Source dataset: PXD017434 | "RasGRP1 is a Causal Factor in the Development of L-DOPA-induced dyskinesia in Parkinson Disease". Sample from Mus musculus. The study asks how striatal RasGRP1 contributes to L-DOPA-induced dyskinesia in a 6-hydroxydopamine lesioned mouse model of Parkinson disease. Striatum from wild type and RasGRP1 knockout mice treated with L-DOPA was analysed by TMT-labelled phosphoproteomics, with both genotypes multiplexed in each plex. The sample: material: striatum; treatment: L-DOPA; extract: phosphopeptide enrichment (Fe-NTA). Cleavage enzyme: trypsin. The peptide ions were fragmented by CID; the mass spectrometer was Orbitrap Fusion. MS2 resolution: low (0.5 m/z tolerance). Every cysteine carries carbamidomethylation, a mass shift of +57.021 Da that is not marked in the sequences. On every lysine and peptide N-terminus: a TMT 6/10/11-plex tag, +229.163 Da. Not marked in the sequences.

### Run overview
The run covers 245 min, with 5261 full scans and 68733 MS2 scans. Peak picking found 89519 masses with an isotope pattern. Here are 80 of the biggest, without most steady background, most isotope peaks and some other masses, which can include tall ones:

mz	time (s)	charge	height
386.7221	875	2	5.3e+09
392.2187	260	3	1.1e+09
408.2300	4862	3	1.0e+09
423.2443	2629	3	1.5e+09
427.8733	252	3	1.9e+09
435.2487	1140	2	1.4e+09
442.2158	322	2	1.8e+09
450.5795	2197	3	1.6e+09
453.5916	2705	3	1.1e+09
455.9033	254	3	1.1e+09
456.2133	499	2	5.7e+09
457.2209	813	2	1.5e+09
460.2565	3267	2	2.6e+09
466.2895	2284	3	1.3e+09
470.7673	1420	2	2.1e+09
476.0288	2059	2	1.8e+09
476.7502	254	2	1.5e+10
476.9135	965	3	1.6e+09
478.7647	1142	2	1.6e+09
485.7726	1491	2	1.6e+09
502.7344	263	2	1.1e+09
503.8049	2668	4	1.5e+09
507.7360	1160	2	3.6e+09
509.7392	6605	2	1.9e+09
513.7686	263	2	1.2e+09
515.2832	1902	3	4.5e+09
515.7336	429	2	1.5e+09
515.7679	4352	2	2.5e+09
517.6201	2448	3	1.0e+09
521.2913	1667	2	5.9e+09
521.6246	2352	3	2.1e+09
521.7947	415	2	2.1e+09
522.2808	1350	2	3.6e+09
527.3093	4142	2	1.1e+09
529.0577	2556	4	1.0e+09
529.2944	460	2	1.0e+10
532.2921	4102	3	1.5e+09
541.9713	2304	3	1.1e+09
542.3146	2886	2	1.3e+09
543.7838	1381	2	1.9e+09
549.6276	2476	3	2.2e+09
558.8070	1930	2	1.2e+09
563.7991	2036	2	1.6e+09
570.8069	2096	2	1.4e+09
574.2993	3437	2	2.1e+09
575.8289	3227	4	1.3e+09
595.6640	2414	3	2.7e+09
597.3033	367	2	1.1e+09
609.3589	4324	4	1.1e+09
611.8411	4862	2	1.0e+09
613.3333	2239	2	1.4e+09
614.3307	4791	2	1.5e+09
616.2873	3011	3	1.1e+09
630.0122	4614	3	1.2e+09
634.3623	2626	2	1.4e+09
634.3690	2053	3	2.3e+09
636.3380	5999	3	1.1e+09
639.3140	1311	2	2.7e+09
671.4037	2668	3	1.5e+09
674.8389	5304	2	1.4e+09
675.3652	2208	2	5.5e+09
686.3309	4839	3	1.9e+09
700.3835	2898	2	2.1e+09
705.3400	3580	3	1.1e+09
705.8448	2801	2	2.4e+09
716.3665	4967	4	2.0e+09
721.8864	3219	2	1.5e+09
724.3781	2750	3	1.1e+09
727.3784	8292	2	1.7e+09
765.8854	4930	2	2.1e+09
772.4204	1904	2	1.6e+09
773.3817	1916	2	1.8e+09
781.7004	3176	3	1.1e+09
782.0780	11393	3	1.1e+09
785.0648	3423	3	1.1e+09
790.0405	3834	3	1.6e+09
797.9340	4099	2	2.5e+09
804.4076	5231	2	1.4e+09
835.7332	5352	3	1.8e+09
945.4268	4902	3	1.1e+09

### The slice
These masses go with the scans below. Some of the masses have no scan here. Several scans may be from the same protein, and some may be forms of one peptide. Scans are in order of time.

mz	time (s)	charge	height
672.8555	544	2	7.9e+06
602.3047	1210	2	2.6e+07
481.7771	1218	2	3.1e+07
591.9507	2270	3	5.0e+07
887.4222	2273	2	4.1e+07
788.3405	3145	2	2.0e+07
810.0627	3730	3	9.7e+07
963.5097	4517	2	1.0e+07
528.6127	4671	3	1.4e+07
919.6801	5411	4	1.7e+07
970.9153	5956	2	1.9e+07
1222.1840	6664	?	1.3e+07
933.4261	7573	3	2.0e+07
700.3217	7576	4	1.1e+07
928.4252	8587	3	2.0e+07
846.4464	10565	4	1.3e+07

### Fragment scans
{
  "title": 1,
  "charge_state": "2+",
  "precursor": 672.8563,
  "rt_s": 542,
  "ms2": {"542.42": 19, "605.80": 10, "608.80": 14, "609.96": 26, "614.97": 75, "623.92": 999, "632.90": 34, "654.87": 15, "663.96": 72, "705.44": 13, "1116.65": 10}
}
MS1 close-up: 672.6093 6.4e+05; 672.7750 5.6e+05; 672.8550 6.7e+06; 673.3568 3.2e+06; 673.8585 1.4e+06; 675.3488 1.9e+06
Top hit: RSS(ph)GSANK [less likely]; alternatively RS(ph)SGSANK [less likely]
The site of the modification is ambiguous.
Source protein: Ral GTPase activating protein, alpha subunit 1 (Ralgapa1, A0A2I3BRX9), if the peptide is right
What each peak is (first sequence): b3-H3PO4 at 542.42 | p-H3PO4++ at 623.92 | p-H2O++ at 663.96

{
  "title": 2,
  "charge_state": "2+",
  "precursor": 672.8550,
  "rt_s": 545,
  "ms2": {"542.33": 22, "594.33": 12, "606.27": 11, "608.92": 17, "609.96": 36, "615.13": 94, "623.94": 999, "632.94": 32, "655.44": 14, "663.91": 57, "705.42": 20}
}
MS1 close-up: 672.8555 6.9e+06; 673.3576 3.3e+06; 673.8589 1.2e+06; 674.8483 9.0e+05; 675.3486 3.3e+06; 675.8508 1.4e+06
Top hit: RSS(ph)GSANK [less likely]; alternatively RS(ph)SGSANK [less likely]
The site of the modification is ambiguous.
Source protein: Ral GTPase activating protein, alpha subunit 1 (Ralgapa1, A0A2I3BRX9), if the peptide is right
What each peak is (first sequence): b3-H3PO4 at 542.33 | p-H3PO4++ at 623.94 | p-H2O++ at 663.91 | y5 at 705.42

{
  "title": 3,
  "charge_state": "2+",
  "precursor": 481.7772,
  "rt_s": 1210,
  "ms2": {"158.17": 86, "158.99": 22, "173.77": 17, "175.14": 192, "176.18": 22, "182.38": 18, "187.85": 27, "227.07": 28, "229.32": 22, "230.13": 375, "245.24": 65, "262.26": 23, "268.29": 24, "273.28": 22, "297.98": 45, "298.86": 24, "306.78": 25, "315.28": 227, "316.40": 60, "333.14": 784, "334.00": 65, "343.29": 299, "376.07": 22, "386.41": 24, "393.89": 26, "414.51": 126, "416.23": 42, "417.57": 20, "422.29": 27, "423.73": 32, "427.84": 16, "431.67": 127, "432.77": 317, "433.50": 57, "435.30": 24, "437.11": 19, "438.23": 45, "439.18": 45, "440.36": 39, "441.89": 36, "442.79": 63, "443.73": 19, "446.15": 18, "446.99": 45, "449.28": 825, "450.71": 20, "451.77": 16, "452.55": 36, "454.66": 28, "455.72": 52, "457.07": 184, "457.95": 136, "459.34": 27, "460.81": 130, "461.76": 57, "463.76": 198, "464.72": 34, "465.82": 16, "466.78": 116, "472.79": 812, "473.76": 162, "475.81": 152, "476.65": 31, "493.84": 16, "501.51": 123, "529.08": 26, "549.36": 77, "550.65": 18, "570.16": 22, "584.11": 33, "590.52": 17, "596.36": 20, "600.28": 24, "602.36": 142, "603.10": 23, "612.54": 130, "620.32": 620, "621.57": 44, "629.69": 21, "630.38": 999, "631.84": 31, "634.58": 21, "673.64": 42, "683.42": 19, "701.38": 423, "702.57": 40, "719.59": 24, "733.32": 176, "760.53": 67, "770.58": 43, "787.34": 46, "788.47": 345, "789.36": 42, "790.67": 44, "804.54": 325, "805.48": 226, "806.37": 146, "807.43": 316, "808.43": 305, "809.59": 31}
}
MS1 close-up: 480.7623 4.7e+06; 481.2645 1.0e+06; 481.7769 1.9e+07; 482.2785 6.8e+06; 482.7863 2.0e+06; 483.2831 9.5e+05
Top hit: IASEASR [highly likely]
Source protein: Histone H2B type 1-F/J/L (H2bc7, P10853) (or a close relative)
What each peak is: y1-NH3 at 158.17 | y1 at 175.14 | y2 at 262.26 | a1 at 315.28 | y3 at 333.14 | b1 at 343.29 | p-H2O++ at 472.79 | b3 at 501.51 | y5 at 549.36 | a4 or y6-H2O at 602.36 | y6 at 620.32 | b4 at 630.38 | b5-H2O at 683.42 | b5 at 701.38 | b5 isotope at 702.57 | b6 at 788.47 | b6 isotope at 789.36

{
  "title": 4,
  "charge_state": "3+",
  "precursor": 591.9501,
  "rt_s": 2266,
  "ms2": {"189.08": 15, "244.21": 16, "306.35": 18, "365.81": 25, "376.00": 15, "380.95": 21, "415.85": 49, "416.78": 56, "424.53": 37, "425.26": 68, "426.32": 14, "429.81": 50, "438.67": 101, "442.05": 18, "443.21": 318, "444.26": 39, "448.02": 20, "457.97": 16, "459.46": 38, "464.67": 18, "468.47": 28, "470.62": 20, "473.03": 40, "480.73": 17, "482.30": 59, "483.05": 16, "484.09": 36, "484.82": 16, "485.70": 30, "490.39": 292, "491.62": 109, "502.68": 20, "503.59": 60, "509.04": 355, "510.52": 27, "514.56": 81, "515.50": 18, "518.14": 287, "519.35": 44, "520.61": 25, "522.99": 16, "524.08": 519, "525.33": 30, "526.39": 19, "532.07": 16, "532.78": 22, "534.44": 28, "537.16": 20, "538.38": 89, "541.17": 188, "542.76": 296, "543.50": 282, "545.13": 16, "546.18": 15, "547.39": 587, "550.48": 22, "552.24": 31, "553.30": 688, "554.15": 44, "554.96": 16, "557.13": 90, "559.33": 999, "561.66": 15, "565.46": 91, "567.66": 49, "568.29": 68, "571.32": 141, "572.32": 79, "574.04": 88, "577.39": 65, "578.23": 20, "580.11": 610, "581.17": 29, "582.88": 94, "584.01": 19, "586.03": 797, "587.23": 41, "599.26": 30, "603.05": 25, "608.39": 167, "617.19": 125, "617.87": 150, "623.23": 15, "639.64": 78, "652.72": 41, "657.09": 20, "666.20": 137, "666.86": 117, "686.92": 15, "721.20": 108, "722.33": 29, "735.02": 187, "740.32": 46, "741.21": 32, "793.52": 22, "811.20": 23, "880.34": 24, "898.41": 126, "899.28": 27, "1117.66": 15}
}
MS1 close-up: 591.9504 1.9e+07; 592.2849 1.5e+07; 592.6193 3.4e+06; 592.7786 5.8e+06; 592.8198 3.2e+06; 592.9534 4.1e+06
Top hit: GSS(ph)PTHSATPVHTSV [more likely than not]; alternatively GS(ph)SPTHSATPVHTSV [less likely]; alternatively GSSPT(ph)HSATPVHTSV [less likely]
The site of the modification is ambiguous.
Source protein: Phosphatidylinositol-3-phosphate phosphatase MTMR1 (Mtmr1, Q9Z2C4)
What each peak is (first sequence): y4-H2O at 425.26 | y4-H2O isotope at 426.32 | b6++ at 438.67 | y4 at 443.21 | y4 isotope at 444.26 | b7++ at 482.30 | b12+++ at 490.39 | b13+++ at 524.08 | b3 at 541.17 | b14+++ at 553.30 | p-H3PO4+++ at 559.33 | p-H2O+++ at 586.03 | b11++ at 666.20 | b5-H2O at 721.20 | b5-H2O isotope at 722.33 | b12++ at 735.02 | y7 at 740.32 | y9 at 898.41 | y9 isotope at 899.28

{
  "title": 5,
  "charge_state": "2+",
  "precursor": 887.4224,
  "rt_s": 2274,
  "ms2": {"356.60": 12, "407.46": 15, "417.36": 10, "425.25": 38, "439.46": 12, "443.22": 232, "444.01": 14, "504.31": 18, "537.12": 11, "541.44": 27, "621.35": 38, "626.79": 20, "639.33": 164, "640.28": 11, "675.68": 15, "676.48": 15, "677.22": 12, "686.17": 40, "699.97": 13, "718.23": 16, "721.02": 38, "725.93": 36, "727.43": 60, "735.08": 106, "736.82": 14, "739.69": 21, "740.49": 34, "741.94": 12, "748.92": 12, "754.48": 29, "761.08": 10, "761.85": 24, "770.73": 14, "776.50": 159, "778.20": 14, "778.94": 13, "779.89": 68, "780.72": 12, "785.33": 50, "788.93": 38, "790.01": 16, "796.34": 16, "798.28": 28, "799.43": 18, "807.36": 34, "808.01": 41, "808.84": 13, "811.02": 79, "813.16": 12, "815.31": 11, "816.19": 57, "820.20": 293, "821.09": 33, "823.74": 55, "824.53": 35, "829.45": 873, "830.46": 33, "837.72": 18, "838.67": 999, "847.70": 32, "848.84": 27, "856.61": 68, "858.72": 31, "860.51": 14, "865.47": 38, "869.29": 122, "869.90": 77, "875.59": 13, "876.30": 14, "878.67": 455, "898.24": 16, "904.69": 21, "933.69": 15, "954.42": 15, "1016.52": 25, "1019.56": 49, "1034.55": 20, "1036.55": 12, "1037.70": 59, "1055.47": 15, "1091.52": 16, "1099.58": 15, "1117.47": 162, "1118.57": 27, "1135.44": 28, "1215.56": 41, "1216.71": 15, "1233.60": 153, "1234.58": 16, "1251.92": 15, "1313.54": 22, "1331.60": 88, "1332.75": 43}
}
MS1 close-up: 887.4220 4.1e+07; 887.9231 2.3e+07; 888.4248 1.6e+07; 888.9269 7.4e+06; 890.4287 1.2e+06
Top hit: GSS(ph)PTHSATPVHTSV [more likely than not]; alternatively GSSPT(ph)HSATPVHTSV [less likely]; alternatively GS(ph)SPTHSATPVHTSV [less likely]
The site of the modification is ambiguous.
Source protein: Phosphatidylinositol-3-phosphate phosphatase MTMR1 (Mtmr1, Q9Z2C4)
What each peak is (first sequence): y4-H2O at 425.25 | y4 or b3-H3PO4 at 443.22 | y6-H2O at 621.35 | y6 at 639.33 | y6 isotope at 640.28 | b12++ at 735.08 | y7 at 740.49 | b13-H2O++ at 776.50 | b14-H3PO4++ at 779.89 | p-H3PO4++ at 838.67 | b7-H3PO4 at 865.47 | p-H2O++ at 878.67 | b8-H2O at 1016.52 | b8 at 1034.55 | b9-H2O at 1117.47 | b9 at 1135.44 | y12-H2O at 1215.56 | y12-H2O isotope at 1216.71 | y12 or b11-H3PO4 at 1233.60 | b11-H2O at 1313.54 | b11 at 1331.60 | b11 isotope at 1332.75

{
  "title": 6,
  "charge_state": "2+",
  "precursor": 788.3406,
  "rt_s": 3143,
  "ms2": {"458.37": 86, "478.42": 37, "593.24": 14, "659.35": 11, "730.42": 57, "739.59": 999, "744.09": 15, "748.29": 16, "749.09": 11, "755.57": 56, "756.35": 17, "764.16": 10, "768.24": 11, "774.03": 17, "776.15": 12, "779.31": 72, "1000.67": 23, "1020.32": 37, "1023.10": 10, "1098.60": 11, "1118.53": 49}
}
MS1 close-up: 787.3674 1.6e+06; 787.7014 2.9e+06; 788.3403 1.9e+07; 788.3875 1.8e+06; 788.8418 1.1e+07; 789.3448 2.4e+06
Top hit: LDGET(ph)ASDSESR [about even]; alternatively LDGETAS(ph)DSESR [about even]
The site of the modification is ambiguous.
Source protein: Phosphatidate cytidylyltransferase 2 (Cds2, Q99L43)
What each peak is (first sequence): b2 at 458.37 | y4 at 478.42 | p-H3PO4++ at 739.59 | p-H2O++ at 779.31 | b8-H3PO4 at 1000.67 | b8 at 1098.60 | y10 at 1118.53

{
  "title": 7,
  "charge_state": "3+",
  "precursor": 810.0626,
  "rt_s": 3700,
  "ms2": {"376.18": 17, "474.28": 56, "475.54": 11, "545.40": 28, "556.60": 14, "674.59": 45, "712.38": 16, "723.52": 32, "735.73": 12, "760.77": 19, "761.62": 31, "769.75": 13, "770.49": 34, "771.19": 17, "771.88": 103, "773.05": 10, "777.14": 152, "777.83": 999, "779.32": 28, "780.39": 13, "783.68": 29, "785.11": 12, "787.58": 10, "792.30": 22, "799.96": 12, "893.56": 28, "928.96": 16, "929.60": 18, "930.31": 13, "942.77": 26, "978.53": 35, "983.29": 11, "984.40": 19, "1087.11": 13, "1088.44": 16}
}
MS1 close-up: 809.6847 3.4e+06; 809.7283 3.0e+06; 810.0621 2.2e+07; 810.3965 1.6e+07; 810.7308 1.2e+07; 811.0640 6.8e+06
Top hit: EDAPPEDKES(ph)ESEAK [more likely than not]; alternatively EDAPPEDKESES(ph)EAK [less likely]
The site of the modification is ambiguous.
Source protein: Phosphatidate cytidylyltransferase 2 (Cds2, Q99L43)
What each peak is (first sequence): b2 at 474.28 | b3 at 545.40 | y8-H3PO4++ at 674.59 | y8++ at 723.52 | y9-H2O++ at 771.88 | p-H3PO4+++ at 777.83 | y5 at 792.30 | y12-H3PO4++ at 893.56

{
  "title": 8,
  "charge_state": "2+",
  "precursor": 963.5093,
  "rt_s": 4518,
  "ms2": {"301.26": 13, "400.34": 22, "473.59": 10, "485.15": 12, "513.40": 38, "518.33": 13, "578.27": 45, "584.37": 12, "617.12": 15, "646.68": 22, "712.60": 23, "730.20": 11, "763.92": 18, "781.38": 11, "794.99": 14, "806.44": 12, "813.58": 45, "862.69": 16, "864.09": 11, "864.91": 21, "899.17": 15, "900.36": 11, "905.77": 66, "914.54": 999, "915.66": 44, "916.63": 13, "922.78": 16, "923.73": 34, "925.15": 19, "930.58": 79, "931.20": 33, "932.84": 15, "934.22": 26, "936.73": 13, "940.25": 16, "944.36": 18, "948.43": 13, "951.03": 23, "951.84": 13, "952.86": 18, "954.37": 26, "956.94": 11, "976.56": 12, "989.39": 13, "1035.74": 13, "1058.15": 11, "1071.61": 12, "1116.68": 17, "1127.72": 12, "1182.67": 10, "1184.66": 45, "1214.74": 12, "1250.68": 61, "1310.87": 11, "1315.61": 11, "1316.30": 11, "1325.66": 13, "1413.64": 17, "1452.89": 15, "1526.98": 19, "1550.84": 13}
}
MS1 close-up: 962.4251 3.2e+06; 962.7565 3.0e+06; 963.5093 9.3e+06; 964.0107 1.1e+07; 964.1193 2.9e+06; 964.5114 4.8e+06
Top hit: AVLAQGQS(ph)SEQAAK [more likely than not]; alternatively AVLAQGQSS(ph)EQAAK [less likely]
The site of the modification is ambiguous.
Source protein: Protein deacetylase HDAC6 (Hdac6, Q9Z2V5)
What each peak is (first sequence): b2 at 400.34 | b3 at 513.40 | y4 at 646.68 | b5 at 712.60 | y13++ at 813.58 | p-H3PO4++ at 914.54 | y9-H3PO4 at 1116.68 | b10-H3PO4 at 1182.67 | b11-H3PO4 at 1310.87 | b13-H3PO4 at 1452.89

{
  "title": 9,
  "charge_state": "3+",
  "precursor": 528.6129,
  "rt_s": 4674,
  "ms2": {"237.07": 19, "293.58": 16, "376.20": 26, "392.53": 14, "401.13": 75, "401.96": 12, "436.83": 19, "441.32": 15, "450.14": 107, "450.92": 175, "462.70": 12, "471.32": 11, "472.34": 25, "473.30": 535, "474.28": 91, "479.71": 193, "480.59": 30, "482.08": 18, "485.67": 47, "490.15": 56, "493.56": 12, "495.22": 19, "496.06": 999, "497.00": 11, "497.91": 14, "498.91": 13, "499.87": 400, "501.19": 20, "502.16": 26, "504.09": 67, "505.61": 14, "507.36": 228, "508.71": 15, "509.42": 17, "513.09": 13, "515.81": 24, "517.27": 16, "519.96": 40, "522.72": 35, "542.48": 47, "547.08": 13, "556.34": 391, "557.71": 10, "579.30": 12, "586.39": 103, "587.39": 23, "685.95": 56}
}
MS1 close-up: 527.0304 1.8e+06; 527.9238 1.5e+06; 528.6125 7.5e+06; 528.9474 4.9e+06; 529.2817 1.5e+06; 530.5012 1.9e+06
Top hit: SYS(ph)HDVLPK [about even]; alternatively S(ph)YSHDVLPK [about even]; alternatively SY(ph)SHDVLPK [less likely]
The site of the modification is ambiguous.
Source protein: GRB2-associated-binding protein 1 (Gab1, Q9QYY0)
What each peak is (first sequence): y1 at 376.20 | b5++ at 450.14 | b6-H3PO4++ at 450.92 | y2 at 473.30 | y2 isotope at 474.28 | p-H3PO4+++ at 496.06 | b6++ at 499.87 | b7-H3PO4++ at 507.36 | p-H2O+++ at 522.72 | b7++ at 556.34 | y3 at 586.39 | y3 isotope at 587.39

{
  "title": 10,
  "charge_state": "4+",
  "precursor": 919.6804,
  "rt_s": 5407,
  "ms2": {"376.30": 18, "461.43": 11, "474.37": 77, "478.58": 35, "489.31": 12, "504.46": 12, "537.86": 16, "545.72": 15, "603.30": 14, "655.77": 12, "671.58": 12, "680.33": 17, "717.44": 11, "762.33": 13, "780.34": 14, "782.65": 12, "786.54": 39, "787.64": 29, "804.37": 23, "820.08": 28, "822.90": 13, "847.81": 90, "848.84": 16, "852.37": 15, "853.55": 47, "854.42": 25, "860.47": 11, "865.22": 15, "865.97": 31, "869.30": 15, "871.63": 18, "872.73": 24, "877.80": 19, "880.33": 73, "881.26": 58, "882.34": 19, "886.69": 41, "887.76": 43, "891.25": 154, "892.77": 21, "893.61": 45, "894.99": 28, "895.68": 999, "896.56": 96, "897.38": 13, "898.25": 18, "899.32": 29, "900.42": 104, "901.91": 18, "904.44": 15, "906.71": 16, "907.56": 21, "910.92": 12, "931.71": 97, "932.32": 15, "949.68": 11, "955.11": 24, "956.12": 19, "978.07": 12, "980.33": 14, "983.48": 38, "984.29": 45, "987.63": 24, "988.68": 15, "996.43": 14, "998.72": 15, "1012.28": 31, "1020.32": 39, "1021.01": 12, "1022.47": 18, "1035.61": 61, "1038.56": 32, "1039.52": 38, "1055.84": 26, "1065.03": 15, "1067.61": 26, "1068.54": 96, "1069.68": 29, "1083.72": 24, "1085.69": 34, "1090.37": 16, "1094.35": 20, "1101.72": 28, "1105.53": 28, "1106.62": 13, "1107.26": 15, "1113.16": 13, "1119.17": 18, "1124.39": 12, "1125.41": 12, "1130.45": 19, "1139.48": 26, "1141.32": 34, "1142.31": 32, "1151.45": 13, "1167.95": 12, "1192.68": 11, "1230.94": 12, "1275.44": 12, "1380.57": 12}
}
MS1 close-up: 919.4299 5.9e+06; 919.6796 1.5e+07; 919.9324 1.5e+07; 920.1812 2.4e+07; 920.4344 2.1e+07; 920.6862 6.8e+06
Top hit: EDAPPEDKES(ph)ESEAKLDGETASDSESR [about even]; alternatively EDAPPEDKESES(ph)EAKLDGETASDSESR [less likely]; alternatively EDAPPEDKESESEAKLDGET(ph)ASDSESR [less likely]
The site of the modification is ambiguous.
Source protein: Phosphatidate cytidylyltransferase 2 (Cds2, Q99L43)
What each peak is (first sequence): b2 at 474.37 | b17-H3PO4+++ or y14++ at 847.81 | p-H3PO4++++ at 895.68 | b7 at 983.48 | y10 at 1038.56 | y25+++ at 1068.54

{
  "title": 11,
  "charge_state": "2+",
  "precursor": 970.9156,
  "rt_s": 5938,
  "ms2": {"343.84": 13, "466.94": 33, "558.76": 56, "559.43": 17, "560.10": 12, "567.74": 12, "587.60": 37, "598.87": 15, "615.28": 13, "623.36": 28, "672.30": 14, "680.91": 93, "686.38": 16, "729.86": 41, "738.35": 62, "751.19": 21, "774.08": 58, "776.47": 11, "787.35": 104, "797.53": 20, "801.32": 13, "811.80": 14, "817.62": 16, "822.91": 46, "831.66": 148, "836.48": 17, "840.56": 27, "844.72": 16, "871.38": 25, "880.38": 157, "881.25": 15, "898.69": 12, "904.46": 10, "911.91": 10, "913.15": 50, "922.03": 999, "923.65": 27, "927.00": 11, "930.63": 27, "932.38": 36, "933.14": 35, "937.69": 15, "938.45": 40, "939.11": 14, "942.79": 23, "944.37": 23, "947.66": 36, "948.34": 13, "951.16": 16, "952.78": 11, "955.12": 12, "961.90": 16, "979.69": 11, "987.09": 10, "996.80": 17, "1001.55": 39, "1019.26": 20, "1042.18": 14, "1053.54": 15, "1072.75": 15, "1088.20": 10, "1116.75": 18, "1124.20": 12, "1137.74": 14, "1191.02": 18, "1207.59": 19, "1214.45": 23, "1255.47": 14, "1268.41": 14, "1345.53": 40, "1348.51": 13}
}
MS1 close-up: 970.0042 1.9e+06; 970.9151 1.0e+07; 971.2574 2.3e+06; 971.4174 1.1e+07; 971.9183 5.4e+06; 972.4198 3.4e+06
Top hit: KVMDS(ph)DEDDADY [highly likely]
Source protein: Programmed cell death protein 5 (Pdcd5, P56812)
What each peak is: b6-H3PO4++ at 558.76 | b1 at 587.60 | b7-H3PO4++ at 623.36 | b8-H3PO4++ at 680.91 | b8++ at 729.86 | b9-H3PO4++ at 738.35 | b10-H3PO4++ at 774.08 | b9++ at 787.35 | b10++ at 822.91 | b11-H3PO4++ at 831.66 | b11++ at 880.38 | p-H3PO4++ at 922.03 | b4 at 932.38 | b5-H3PO4 at 1001.55 | b6 at 1214.45

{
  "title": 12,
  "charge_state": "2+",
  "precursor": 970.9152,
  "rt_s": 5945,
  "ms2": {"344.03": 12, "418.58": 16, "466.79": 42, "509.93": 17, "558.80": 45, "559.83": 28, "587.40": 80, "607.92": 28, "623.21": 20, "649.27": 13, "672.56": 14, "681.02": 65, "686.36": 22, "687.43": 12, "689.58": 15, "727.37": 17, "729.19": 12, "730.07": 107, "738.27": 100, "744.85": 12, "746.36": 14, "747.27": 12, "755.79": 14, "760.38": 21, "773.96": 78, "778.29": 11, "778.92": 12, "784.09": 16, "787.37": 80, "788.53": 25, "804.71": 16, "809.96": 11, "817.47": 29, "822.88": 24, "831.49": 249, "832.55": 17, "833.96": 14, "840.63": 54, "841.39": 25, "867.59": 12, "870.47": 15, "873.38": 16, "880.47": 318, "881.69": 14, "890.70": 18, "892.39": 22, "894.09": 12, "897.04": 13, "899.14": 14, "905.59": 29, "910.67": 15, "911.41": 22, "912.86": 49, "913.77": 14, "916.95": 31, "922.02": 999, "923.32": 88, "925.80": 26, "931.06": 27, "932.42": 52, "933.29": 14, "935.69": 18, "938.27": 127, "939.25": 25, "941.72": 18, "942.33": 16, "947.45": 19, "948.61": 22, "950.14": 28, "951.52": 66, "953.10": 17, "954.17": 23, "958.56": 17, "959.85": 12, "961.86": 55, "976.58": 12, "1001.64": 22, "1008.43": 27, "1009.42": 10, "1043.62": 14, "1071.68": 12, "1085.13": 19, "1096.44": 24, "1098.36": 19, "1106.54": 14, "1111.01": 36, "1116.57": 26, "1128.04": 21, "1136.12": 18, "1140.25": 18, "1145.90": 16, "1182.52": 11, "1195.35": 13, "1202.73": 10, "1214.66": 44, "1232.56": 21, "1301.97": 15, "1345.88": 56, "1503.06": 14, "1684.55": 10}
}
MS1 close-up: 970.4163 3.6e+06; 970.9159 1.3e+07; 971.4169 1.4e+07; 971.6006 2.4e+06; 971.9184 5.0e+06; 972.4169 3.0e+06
The same precursor as scan 11 and at about the same time. Shared peaks include that scan's b1, b4, b6, b8++ and b11++.
Top hit: KVMDS(ph)DEDDADY [almost certain]
Source protein: Programmed cell death protein 5 (Pdcd5, P56812)
What each peak is: b6-H3PO4++ at 558.80 | b1 at 587.40 | b8-H3PO4++ at 681.02 | b2 at 686.36 | b2 isotope at 687.43 | b8++ at 730.07 | b9-H3PO4++ at 738.27 | b10-H3PO4++ at 773.96 | b3 at 817.47 | b11-H3PO4++ at 831.49 | b11++ at 880.47 | y8-H3PO4 at 911.41 | p-H3PO4++ at 922.02 | b4 at 932.42 | b4 isotope at 933.29 | p-H2O++ at 961.86 | b5-H3PO4 at 1001.64 | b6-H3PO4 at 1116.57 | b6 at 1214.66

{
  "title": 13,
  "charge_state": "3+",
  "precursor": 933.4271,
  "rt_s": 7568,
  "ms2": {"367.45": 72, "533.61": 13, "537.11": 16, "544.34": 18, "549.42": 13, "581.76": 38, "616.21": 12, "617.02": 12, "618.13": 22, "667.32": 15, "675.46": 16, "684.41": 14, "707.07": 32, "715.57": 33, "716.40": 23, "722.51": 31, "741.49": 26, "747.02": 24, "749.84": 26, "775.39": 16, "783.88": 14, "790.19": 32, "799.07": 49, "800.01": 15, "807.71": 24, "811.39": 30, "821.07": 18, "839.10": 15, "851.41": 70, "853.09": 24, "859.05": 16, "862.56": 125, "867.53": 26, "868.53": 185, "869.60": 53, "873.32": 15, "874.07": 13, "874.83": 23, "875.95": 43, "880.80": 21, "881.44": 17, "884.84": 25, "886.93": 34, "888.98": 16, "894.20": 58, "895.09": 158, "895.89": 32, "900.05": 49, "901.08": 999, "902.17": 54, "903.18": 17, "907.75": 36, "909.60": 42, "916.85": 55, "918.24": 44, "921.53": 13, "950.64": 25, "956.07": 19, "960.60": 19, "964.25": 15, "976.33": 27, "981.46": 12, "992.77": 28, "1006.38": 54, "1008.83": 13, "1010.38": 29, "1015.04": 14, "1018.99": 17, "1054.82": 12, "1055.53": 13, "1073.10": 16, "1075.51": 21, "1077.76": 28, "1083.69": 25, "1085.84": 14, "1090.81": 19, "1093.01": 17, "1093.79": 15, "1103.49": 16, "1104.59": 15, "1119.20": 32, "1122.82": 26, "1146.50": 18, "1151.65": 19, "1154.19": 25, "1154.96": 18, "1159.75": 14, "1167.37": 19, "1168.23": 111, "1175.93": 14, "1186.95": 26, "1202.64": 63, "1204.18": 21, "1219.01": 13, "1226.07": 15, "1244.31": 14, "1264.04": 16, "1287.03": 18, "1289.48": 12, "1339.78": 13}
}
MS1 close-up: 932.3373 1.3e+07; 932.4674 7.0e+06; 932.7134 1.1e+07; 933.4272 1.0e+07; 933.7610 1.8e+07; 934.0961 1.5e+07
Top hit: HPSIET(ph)LDS(ph)PTGSHVEWCK [about even]; alternatively HPS(ph)IETLDS(ph)PTGSHVEWCK [less likely]; alternatively HPSIET(ph)LDSPT(ph)GSHVEWCK [less likely]; alternatively HPS(ph)IETLDSPT(ph)GSHVEWCK [less likely]
The site of the modification is ambiguous.
Source protein: Phosphatidylinositol-3-phosphate phosphatase MTMR1 (Mtmr1, Q9Z2C4)
What each peak is (first sequence): b1 at 367.45 | y10++ at 715.57 | y3 at 722.51 | y11++ at 799.07 | y4 at 851.41 | b14-H3PO4++ at 875.95 | p-H3PO4+++ at 901.08 | y5 at 950.64 | y16-H3PO4++ at 1075.51 | y17-H3PO4++ at 1119.20 | y17++ at 1168.23 | b8 at 1202.64

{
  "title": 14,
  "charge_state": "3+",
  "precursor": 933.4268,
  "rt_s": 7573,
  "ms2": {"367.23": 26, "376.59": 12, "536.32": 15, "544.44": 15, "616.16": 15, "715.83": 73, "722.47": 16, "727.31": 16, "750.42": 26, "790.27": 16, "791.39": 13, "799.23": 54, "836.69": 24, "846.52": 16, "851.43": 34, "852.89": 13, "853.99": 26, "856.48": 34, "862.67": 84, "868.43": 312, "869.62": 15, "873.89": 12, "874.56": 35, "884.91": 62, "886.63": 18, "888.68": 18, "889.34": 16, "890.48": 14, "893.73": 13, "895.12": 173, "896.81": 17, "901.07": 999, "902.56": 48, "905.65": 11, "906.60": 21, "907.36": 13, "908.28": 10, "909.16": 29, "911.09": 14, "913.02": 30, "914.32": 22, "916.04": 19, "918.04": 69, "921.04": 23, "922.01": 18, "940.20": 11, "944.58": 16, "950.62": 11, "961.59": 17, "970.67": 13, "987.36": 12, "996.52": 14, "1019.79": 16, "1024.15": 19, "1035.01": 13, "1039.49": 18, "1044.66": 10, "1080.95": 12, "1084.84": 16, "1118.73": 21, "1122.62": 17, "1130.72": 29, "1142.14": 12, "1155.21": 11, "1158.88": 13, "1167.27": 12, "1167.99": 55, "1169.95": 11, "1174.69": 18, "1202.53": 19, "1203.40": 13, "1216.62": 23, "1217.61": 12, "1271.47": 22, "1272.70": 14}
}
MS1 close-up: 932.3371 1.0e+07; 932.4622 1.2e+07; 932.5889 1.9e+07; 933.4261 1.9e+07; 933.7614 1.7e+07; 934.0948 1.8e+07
Top hit: HPS(ph)IETLDS(ph)PTGSHVEWCK [highly likely]; alternatively HPSIET(ph)LDS(ph)PTGSHVEWCK [less likely]
The site of the modification is ambiguous.
Source protein: Phosphatidylinositol-3-phosphate phosphatase MTMR1 (Mtmr1, Q9Z2C4)
What each peak is (first sequence): b1 at 367.23 | y11++ at 799.23 | y4 at 851.43 | p-H3PO4+++ at 901.07 | y13++ at 913.02 | y14-H3PO4++ at 914.32 | y18++ at 1216.62 | b9-H3PO4 at 1271.47

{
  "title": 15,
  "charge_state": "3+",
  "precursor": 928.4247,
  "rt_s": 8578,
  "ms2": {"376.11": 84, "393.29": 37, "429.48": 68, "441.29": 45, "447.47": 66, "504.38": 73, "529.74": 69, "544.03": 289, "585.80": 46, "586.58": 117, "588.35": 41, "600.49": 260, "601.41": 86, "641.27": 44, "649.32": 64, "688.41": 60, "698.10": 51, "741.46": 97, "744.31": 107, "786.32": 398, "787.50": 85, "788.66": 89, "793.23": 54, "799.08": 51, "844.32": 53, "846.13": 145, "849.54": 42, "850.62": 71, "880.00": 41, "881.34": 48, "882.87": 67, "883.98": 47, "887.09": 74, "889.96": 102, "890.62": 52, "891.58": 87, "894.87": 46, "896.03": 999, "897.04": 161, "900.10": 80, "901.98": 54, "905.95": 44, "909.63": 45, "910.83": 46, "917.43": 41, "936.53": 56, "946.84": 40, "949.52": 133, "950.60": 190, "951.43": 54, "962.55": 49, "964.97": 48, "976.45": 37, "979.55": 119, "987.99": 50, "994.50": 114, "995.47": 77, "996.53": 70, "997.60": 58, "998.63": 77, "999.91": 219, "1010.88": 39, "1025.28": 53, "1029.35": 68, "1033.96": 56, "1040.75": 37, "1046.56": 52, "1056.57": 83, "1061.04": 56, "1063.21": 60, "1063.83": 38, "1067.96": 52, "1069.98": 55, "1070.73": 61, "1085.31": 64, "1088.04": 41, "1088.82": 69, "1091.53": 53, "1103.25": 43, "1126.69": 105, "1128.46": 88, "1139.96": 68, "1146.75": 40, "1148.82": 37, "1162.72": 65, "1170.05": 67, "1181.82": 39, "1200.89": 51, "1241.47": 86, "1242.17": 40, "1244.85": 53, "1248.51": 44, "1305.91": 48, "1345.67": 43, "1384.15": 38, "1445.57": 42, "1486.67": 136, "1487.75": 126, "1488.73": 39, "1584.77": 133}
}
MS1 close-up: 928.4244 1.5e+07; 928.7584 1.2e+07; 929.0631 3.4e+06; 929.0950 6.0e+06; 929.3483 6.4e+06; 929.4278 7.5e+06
Top hit: VTLQDYHLPDS(ph)DEDEETAIQR [highly likely]
Source protein: Abscission/NoCut checkpoint regulator (Zfyve19, Q9DAZ9)
What each peak is: b7++ at 544.03 | y5 at 588.35 | b8++ at 600.49 | y12++ at 744.31 | b5 at 786.32 | b5 isotope at 787.50 | y14++ at 849.54 | p-H3PO4+++ at 896.03 | b6 at 949.52 | y16-H3PO4++ at 950.60 | b15++ at 1033.96 | y19-H3PO4++ at 1128.46 | b19++ at 1241.47 | y13-H3PO4 at 1486.67 | y13-H3PO4 isotope at 1487.75 | y13 at 1584.77

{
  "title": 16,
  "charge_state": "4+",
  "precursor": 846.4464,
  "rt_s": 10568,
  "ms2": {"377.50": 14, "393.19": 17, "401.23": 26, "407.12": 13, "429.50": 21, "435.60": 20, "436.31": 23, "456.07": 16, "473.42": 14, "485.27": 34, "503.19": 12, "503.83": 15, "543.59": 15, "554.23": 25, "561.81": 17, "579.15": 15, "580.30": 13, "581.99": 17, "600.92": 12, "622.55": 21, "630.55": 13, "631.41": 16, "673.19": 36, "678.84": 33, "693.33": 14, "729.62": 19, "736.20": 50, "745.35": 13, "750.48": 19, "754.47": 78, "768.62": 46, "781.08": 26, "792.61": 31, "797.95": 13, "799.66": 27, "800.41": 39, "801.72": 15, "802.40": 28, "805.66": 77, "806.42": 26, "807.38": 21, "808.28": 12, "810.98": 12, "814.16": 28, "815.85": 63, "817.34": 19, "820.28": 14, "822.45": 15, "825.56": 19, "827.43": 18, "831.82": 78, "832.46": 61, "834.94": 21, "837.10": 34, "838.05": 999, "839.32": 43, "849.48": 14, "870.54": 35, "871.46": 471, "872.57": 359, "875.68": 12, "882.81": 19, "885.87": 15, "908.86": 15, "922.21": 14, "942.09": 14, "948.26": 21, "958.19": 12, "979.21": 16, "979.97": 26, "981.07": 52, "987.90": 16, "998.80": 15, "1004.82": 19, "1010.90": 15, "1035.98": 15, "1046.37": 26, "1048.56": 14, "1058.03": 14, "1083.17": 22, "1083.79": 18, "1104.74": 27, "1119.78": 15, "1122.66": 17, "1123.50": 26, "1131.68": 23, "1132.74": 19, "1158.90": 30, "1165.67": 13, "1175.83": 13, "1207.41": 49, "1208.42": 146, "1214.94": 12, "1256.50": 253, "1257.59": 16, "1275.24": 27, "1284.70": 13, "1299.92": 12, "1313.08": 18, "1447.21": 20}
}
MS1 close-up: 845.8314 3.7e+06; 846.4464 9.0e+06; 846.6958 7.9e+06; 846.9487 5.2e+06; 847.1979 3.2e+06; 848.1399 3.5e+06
Top hit: unassigned

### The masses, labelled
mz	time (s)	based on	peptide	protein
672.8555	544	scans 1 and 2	RSS(ph)GSANK (only a guess)	Ralgapa1, if the peptide is right
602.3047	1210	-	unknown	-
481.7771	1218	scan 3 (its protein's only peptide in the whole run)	IASEASR	H2bc7 (or a close relative) (rests on one peptide)
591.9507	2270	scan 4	GSS(ph)PTHSATPVHTSV (site uncertain)	Mtmr1
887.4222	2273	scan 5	GSS(ph)PTHSATPVHTSV (site uncertain)	Mtmr1
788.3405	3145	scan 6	LDGET(ph)ASDSESR (site uncertain)	Cds2
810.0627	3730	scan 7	EDAPPEDKES(ph)ESEAK (site uncertain)	Cds2
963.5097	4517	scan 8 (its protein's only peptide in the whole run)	AVLAQGQS(ph)SEQAAK (site uncertain)	Hdac6 (rests on one peptide)
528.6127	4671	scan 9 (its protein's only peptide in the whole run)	SYS(ph)HDVLPK (site uncertain)	Gab1 (rests on one peptide)
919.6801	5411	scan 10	EDAPPEDKES(ph)ESEAKLDGETASDSESR (site uncertain)	Cds2
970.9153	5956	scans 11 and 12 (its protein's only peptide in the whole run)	KVMDS(ph)DEDDADY	Pdcd5 (rests on one peptide)
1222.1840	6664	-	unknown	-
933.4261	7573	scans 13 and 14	HPS(ph)IETLDS(ph)PTGSHVEWCK (site uncertain)	Mtmr1
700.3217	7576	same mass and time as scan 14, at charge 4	HPS(ph)IETLDS(ph)PTGSHVEWCK (site uncertain)	Mtmr1
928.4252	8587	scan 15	VTLQDYHLPDS(ph)DEDEETAIQR	Zfyve19
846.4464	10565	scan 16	unknown	-

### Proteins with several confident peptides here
- Scans 4, 5, 13 and 14: 2 peptides of Phosphatidylinositol-3-phosphate phosphatase MTMR1 (Mtmr1, Q9Z2C4). These scans cover residues 45-63 and 655-669 of its 669 residues.
- Scans 6, 7 and 10: 3 peptides of Phosphatidate cytidylyltransferase 2 (Cds2, Q99L43). These scans cover residues 11-37 of its 444 residues.